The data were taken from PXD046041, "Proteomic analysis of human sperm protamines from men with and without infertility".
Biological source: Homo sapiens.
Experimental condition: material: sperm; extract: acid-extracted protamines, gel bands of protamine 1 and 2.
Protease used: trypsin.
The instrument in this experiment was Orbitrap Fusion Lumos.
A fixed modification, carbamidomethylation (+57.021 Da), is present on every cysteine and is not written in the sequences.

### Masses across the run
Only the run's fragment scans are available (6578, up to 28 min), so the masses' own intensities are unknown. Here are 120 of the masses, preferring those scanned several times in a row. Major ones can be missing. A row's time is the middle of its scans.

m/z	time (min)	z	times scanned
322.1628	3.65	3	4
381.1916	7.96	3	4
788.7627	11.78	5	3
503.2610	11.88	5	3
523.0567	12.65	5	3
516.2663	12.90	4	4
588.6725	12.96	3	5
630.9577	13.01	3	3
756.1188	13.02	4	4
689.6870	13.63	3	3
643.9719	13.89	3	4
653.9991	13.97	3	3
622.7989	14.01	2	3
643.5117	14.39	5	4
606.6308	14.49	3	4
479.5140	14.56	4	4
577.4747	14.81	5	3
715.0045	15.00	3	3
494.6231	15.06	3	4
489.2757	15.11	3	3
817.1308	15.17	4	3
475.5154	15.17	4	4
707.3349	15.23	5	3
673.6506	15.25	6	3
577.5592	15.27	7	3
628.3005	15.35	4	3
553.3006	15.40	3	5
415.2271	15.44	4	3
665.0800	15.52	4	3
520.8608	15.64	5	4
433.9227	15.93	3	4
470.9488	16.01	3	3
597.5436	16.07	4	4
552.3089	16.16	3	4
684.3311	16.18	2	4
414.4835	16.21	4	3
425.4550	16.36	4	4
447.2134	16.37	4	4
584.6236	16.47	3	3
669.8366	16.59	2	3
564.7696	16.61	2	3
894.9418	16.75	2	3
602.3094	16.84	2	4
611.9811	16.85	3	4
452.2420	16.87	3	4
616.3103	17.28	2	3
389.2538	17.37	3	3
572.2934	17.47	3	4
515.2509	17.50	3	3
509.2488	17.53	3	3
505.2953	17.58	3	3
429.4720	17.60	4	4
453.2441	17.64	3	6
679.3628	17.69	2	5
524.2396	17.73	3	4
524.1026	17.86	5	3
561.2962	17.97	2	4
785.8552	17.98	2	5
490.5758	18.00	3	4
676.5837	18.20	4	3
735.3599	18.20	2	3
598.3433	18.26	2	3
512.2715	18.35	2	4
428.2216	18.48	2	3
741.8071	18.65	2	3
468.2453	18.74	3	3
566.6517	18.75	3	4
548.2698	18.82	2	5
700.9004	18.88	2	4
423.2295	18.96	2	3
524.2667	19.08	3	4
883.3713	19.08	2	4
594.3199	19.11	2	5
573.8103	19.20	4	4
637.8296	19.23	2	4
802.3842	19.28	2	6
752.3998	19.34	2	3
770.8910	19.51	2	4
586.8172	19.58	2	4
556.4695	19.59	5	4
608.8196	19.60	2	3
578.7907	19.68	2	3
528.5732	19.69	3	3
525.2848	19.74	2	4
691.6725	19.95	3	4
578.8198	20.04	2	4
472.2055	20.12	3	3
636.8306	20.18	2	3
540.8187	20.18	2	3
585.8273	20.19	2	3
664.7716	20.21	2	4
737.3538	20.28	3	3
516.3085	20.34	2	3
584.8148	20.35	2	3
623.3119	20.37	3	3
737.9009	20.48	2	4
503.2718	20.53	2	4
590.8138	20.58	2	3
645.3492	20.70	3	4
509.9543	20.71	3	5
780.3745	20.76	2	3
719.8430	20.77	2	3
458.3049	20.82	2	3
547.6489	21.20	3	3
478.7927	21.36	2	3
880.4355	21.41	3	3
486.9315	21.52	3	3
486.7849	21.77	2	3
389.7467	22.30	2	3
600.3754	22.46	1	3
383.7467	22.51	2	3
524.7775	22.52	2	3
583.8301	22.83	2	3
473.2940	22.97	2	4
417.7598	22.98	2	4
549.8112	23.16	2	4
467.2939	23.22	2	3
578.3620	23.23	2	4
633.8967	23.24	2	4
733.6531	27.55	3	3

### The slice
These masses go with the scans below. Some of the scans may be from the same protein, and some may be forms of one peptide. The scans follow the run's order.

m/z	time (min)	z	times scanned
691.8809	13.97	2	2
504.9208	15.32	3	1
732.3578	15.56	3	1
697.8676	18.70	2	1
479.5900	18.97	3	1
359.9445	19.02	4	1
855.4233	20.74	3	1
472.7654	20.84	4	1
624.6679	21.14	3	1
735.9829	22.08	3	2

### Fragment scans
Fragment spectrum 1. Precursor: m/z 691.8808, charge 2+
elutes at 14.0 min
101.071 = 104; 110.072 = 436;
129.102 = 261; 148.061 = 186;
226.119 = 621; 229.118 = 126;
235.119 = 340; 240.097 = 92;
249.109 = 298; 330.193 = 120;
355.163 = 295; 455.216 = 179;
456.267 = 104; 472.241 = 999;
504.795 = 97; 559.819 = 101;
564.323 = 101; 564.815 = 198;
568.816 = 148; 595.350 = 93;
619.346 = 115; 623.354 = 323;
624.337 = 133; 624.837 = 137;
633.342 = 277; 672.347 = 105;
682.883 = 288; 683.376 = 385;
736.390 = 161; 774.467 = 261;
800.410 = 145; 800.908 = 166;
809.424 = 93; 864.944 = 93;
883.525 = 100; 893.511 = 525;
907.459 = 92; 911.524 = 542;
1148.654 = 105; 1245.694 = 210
Annotation: 101.07 [Q immonium], 110.07 [H immonium], 226.12 [PQ internal], 229.12 [y2-H2O], 235.12 [b2], 330.19 [b3-H2O], 355.16 [PQE internal], 455.22 [y4-NH3], 456.27 [b8++], 472.24 [y4], 504.80 [b9++], 559.82 [b10-H2O++], 568.82 [b10++], 595.35 [b5-H2O], 623.35 [y11++], 624.34 [y6-H2O], 624.84 [b11-NH3++], 633.34 [b11++], 682.88 [p-H2O++], 683.38 [p-NH3++], 883.53 [a8], 893.51 [b8-H2O], 907.46 [y8], 911.52 [b8], 1148.65 [y10], 1245.69 [y11]
Shortlist:
1. HPIKHQGLPQEV - confident

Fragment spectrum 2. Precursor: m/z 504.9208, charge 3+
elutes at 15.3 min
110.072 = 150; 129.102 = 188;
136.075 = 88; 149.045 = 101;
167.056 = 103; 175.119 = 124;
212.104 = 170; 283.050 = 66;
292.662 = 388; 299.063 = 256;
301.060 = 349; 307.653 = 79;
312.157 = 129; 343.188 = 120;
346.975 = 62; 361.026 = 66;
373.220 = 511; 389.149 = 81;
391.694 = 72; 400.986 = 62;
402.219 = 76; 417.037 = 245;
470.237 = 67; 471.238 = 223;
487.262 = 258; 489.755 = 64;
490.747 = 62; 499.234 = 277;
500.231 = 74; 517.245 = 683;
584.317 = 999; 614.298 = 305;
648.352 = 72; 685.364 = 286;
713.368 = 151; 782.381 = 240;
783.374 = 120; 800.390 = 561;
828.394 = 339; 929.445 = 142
Annotation: 175.12 [y1], 212.10 [PN internal], 292.66 [y5++], 307.65 [b5++], 312.16 [DPV internal], 343.19 [y6++], 373.22 [y3], 389.15 [CLD internal], 391.69 [y7-H2O++], 402.22 [b3], 470.24 [y4-NH3], 487.26 [y4], 489.76 [y9-H2O++], 499.23 [b4-H2O], 517.25 [b4], 584.32 [y5], 614.30 [b5], 685.36 [y6], 713.37 [b6], 782.38 [y7-H2O], 800.39 [y7], 828.39 [b7], 929.45 [b8]
Shortlist:
1. KCLDPVDTPNPTR - confident

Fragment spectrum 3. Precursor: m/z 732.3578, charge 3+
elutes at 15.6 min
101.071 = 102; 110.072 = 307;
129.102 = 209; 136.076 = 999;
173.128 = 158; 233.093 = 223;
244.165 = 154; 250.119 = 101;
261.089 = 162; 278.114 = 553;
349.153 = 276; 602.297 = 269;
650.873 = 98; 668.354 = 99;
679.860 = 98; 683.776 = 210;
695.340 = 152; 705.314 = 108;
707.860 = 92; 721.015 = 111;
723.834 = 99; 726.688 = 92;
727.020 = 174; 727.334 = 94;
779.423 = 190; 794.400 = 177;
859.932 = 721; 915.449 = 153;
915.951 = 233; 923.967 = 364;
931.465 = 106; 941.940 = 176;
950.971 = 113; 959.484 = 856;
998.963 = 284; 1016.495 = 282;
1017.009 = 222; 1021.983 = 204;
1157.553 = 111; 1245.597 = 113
Annotation: 101.07 [Q immonium], 129.10 [y1-H2O], 136.08 [Y immonium], 244.17 [y2], 250.12 [a2], 261.09 [b2-NH3], 278.11 [b2], 349.15 [b3], 602.30 [y5], 650.87 [y11++], 726.69 [p-NH3+++], 727.02 [p-NH3+++ isotope], 859.93 [y14++], 915.45 [y15-NH3++], 915.95 [y15-NH3++ isotope], 923.97 [y15++], 950.97 [y16-NH3++], 959.48 [y16++], 1016.50 [y17++]
Shortlist:
1. YNAQCQ(+0.98)ETIRVTKPCTPK - likely
2. YNAQ(+0.98)CQETIRVTKPCTPK - unlikely
These differ only in where the modification sits.

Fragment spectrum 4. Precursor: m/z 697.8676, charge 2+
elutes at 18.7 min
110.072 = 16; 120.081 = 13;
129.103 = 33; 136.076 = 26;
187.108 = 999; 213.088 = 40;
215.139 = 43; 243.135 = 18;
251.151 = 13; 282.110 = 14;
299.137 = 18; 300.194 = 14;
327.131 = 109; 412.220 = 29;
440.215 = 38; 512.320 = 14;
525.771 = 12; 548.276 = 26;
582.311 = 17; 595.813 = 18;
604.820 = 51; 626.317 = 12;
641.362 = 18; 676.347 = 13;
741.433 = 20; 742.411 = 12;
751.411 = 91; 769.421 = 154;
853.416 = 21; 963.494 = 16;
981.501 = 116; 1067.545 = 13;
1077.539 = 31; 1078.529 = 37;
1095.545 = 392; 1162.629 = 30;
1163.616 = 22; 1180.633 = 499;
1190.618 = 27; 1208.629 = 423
Annotation: 187.11 [y2], 213.09 [PD internal], 215.14 [a2], 243.14 [b2], 300.19 [y3], 327.13 [PDN internal], 440.22 [PDNI internal], 512.32 [b4], 548.28 [b9++], 595.81 [b10-H2O++], 604.82 [b10++], 626.32 [y6], 641.36 [b5], 751.41 [b6-H2O], 769.42 [b6], 963.49 [b8-H2O], 981.50 [b8], 1067.55 [a9], 1077.54 [b9-H2O], 1095.55 [b9], 1180.63 [a10], 1190.62 [b10-H2O], 1208.63 [b10]
Shortlist:
1. EILREQPDNIPA - confident

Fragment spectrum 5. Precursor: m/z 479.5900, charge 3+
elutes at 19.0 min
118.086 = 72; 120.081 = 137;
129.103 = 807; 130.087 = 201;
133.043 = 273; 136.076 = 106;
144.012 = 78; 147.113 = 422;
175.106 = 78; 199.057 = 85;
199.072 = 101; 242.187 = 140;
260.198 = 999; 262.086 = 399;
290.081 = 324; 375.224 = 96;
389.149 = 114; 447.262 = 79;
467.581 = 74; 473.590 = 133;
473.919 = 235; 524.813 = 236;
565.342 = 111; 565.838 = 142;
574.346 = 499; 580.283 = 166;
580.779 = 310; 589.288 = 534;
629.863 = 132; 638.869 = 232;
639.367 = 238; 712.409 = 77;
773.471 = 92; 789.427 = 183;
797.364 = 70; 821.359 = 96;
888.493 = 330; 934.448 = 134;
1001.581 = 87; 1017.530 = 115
Annotation: 120.08 [F immonium], 129.10 [y1-H2O], 130.09 [y1-NH3], 133.04 [a1], 147.11 [y1], 242.19 [y2-H2O], 260.20 [y2], 262.09 [a2], 290.08 [b2], 375.22 [y3], 389.15 [b3], 473.59 [p-H2O+++], 473.92 [p-NH3+++], 524.81 [y8++], 565.34 [y9-H2O++], 565.84 [y9-NH3++], 574.35 [y9++], 580.28 [b9-H2O++], 580.78 [b9-NH3++], 589.29 [b9++], 629.86 [y10-H2O++], 638.87 [y10++], 639.37 [y10++ isotope], 821.36 [b6], 934.45 [b7]
Shortlist:
1. CEVFRELKDLK - confident

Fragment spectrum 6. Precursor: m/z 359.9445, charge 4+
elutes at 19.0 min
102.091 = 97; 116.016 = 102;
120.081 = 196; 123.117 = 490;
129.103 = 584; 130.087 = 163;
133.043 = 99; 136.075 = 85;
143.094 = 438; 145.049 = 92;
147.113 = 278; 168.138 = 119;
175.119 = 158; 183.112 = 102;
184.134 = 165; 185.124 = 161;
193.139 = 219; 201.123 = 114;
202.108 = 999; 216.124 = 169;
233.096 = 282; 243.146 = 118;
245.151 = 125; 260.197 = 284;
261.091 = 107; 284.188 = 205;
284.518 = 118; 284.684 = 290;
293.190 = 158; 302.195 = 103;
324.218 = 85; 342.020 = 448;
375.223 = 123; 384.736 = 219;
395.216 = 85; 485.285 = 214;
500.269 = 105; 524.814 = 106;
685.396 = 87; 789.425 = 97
Same neutral mass as scan 5, in a different charge state and at about the same time. Shared peaks include that scan's y1, y2, y3 and y8++.
Annotation: 120.08 [F immonium], 129.10 [y1-H2O], 130.09 [y1-NH3], 133.04 [a1], 147.11 [y1], 260.20 [y2], 375.22 [y3], 524.81 [y8++]
Shortlist:
1. CEVFRELKDLK - probable

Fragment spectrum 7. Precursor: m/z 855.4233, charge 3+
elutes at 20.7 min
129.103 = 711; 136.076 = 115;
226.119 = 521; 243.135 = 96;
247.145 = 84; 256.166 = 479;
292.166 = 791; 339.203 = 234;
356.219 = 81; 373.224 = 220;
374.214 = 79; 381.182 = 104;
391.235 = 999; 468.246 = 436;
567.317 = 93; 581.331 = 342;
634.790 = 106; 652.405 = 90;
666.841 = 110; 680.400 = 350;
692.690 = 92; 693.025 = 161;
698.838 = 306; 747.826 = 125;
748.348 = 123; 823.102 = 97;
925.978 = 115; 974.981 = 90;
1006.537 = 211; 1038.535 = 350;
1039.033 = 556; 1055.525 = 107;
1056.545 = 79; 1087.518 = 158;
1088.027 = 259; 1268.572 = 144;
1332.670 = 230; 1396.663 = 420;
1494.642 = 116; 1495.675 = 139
Annotation: 129.10 [y1-H2O], 136.08 [Y immonium], 226.12 [PQ internal], 243.14 [LE internal], 292.17 [b2], 339.20 [PQL internal], 356.22 [LEI internal], 373.22 [b3-H2O], 381.18 [y3], 391.24 [b3], 468.25 [PQLE internal], 581.33 [PQLEI internal], 680.40 [PQLEIV internal], 698.84 [y12-H3PO4++], 747.83 [y12++], 925.98 [y16-H3PO4++], 1038.54 [y18-H3PO4++], 1039.03 [y18-H3PO4++ isotope], 1055.53 [y18-CH4SO++], 1087.52 [y18++], 1088.03 [y18++ isotope], 1396.66 [y12-H3PO4], 1494.64 [y12]
Shortlist:
1. YKVPQLEIVPNS(+79.97)AEERLHSM(+15.99)K - likely
2. YKVPQLEIVPNSAEERLHS(+79.97)M(+15.99)K - unlikely
These differ only in where the modification sits.

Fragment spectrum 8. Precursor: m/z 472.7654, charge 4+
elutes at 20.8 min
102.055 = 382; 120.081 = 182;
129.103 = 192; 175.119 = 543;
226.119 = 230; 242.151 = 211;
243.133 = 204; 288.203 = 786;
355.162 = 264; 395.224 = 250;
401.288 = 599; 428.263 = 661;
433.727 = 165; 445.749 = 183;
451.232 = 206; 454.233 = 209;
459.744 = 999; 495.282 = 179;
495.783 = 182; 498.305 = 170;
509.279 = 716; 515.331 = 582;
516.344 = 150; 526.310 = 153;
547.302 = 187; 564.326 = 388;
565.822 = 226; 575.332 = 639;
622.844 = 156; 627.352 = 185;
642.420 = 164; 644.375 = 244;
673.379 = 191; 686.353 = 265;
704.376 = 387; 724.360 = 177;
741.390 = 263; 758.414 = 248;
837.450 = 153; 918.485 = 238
Annotation: 102.06 [E immonium], 175.12 [y1], 226.12 [PQ internal], 288.20 [y2], 355.16 [PQE internal], 395.22 [b7++], 401.29 [y3], 451.23 [b8-NH3++], 454.23 [PQEV internal], 459.74 [b8++], 498.31 [y4-NH3], 509.28 [b9++], 515.33 [y4], 547.30 [b5-NH3], 564.33 [b5], 565.82 [b10++], 622.84 [b11++], 627.35 [y5-NH3], 644.38 [y5], 741.39 [y6-NH3], 758.41 [y6], 918.49 [b8]
Shortlist:
1. KHQGLPQEVLNENLLR - confident

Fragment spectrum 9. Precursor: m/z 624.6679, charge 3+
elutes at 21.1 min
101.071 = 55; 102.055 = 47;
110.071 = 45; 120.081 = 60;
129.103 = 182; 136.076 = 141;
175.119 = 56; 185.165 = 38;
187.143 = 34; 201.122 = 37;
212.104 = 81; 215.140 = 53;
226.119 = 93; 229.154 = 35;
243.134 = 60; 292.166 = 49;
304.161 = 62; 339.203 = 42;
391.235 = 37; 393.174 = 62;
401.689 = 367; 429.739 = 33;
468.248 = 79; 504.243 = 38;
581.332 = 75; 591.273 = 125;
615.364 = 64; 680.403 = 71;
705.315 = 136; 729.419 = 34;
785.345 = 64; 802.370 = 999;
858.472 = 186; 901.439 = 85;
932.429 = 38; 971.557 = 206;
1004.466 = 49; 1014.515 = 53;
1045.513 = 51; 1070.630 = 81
Annotation: 101.07 [Q immonium], 102.06 [E immonium], 136.08 [Y immonium], 175.12 [y1], 212.10 [PN internal], 215.14 [LE-CO internal], 226.12 [PQ internal], 243.13 [LE internal], 292.17 [b2], 304.16 [y2], 339.20 [PQL internal], 391.24 [b3], 393.17 [y7-NH3++], 401.69 [y7++], 429.74 [b7++], 468.25 [PQLE internal], 504.24 [y4], 581.33 [PQLEI internal], 591.27 [y5], 680.40 [PQLEIV internal], 705.32 [y6], 785.35 [y7-NH3], 802.37 [y7], 858.47 [b7], 901.44 [y8], 971.56 [b8], 1014.52 [y9], 1070.63 [b9]
Shortlist:
1. YKVPQLEIVPNSAEER - confident

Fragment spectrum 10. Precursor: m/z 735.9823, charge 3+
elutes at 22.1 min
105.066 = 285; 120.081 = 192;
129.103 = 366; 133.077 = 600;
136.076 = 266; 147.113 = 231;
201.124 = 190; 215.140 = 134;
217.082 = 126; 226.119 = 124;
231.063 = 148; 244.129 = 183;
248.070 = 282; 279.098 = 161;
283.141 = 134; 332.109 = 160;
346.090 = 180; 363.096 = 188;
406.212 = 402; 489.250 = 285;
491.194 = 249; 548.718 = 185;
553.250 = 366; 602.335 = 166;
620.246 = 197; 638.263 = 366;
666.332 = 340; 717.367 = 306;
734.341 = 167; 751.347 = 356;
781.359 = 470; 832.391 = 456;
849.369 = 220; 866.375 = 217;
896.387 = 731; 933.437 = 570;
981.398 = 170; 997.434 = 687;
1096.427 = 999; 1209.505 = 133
Annotation: 120.08 [F immonium], 129.10 [y1-H2O], 147.11 [y1], 215.14 [LT internal], 217.08 [TD internal], 231.06 [DD internal], 244.13 [DK internal], 248.07 [b2], 332.11 [TDD internal], 346.09 [DDD internal], 363.10 [b3], 406.21 [y3], 489.25 [y4-CH4SO], 491.19 [b4], 548.72 [b9++], 553.25 [y4], 602.34 [y5-CH4SO], 620.25 [b5-H2O], 638.26 [b5], 666.33 [y5], 751.35 [b6], 781.36 [y6], 832.39 [y7-CH4SO], 849.37 [y14-H2O++], 866.38 [b7], 896.39 [y7], 933.44 [y8-CH4SO], 981.40 [b8], 997.43 [y8], 1096.43 [b9], 1209.51 [b10]
Shortlist:
1. SCDKFLDDDLTDDIM(+15.99)CVK - confident

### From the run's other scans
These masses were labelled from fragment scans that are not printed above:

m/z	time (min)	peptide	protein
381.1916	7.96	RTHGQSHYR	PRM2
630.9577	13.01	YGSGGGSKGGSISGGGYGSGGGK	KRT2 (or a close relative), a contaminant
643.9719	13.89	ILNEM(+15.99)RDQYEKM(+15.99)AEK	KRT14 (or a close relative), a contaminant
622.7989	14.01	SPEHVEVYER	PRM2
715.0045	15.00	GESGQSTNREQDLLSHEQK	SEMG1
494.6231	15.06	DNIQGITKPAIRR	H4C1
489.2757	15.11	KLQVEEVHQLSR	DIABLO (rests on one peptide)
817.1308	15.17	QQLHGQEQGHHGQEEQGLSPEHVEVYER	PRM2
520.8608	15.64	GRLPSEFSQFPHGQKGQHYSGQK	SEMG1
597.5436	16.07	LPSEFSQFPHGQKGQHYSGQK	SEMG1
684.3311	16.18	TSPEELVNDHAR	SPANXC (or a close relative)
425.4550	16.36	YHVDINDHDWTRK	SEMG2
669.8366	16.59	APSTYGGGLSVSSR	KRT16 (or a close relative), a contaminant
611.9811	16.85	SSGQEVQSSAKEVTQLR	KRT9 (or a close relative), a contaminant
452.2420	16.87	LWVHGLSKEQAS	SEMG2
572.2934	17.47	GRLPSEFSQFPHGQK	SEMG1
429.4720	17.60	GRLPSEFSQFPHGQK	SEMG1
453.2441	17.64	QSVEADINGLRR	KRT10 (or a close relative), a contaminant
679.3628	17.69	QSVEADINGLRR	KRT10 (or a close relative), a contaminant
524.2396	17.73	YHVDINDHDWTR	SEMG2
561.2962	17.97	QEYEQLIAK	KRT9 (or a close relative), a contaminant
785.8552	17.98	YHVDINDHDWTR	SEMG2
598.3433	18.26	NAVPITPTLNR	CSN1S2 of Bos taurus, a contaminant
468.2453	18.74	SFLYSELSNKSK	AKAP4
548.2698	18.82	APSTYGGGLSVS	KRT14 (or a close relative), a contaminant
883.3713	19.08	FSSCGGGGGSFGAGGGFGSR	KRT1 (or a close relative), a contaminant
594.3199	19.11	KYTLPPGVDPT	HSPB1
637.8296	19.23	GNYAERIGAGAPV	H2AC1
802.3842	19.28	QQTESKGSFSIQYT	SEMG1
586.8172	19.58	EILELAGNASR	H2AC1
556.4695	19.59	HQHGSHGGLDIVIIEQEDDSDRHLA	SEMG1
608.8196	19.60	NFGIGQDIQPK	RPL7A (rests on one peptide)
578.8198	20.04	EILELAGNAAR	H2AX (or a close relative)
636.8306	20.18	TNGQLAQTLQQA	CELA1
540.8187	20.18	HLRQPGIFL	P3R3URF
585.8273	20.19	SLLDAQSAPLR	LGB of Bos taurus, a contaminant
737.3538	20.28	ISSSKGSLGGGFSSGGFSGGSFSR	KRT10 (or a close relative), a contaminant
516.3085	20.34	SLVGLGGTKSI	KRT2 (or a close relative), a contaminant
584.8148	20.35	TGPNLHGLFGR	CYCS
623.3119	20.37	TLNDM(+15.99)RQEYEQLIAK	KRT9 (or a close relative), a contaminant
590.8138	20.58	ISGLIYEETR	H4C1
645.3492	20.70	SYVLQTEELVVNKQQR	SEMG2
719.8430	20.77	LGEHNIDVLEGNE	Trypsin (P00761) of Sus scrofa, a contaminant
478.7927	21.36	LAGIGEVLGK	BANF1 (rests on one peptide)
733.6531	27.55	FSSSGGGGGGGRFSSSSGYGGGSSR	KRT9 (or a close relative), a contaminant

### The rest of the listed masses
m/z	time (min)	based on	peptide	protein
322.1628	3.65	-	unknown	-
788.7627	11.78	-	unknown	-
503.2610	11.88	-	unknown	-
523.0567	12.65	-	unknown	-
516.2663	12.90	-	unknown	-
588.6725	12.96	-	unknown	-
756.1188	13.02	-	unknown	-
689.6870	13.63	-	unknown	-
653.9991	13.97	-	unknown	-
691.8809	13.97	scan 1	HPIKHQGLPQEV	CSN1S1 of Bos taurus, a contaminant
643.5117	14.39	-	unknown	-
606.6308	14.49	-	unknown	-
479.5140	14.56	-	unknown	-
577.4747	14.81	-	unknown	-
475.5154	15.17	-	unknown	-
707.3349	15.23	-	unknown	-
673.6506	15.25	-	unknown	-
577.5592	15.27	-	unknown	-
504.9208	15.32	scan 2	KCLDPVDTPNPTR	SLPI
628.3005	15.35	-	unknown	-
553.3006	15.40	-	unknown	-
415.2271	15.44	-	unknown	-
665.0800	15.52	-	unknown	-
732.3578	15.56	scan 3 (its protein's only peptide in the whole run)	YNAQCQ(+0.98)ETIRVTKPCTPK (site uncertain)	MDK (rests on one peptide)
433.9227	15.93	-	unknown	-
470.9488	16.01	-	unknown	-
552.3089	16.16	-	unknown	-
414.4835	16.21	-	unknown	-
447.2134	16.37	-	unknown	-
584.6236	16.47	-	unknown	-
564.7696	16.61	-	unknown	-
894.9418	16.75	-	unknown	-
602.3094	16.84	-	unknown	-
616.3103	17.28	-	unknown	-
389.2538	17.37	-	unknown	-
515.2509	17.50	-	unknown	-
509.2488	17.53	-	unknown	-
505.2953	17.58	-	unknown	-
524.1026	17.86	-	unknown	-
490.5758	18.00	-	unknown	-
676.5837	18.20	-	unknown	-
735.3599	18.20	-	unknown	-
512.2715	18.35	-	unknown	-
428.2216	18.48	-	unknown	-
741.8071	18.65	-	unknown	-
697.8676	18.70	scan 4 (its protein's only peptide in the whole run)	EILREQPDNIPA	SPA17 (rests on one peptide)
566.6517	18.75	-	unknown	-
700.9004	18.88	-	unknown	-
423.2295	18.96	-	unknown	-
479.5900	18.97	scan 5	CEVFRELKDLK	LALBA of Bos taurus, a contaminant
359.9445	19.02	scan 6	CEVFRELKDLK	LALBA of Bos taurus, a contaminant
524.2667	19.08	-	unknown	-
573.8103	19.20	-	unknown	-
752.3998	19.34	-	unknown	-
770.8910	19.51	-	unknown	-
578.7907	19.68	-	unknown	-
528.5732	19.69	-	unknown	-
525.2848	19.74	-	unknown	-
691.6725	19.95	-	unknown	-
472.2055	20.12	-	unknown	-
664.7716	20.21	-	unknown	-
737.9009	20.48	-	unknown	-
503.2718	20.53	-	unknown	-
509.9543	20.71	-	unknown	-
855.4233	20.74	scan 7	YKVPQLEIVPNS(+79.97)AEERLHSM(+15.99)K (uncertain)	CSN1S1 of Bos taurus, a contaminant, if the peptide is right
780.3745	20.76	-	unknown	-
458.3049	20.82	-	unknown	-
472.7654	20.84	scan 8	KHQGLPQEVLNENLLR	CSN1S1 of Bos taurus, a contaminant
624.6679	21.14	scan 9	YKVPQLEIVPNSAEER	CSN1S1 of Bos taurus, a contaminant
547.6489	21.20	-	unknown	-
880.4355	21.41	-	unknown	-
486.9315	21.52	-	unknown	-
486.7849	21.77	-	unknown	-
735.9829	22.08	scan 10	SCDKFLDDDLTDDIM(+15.99)CVK	LALBA of Bos taurus, a contaminant
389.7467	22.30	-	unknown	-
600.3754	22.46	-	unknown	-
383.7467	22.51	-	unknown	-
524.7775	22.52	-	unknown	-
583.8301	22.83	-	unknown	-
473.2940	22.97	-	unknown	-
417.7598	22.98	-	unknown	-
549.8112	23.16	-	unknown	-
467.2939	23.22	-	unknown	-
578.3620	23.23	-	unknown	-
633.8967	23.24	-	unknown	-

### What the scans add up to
- Scans 1, 8 and 9: 3 peptides of Alpha-S1-casein (CSN1S1, P02662, Bos taurus), a common contaminant. These scans cover residues 19-37 and 119-134 of its 214 residues. Scan 7 may belong here too.
- Scans 5, 6 and 10: 2 peptides of Alpha-lactalbumin (LALBA, P00711, Bos taurus), a common contaminant. These scans cover residues 25-35 and 95-112 of its 142 residues.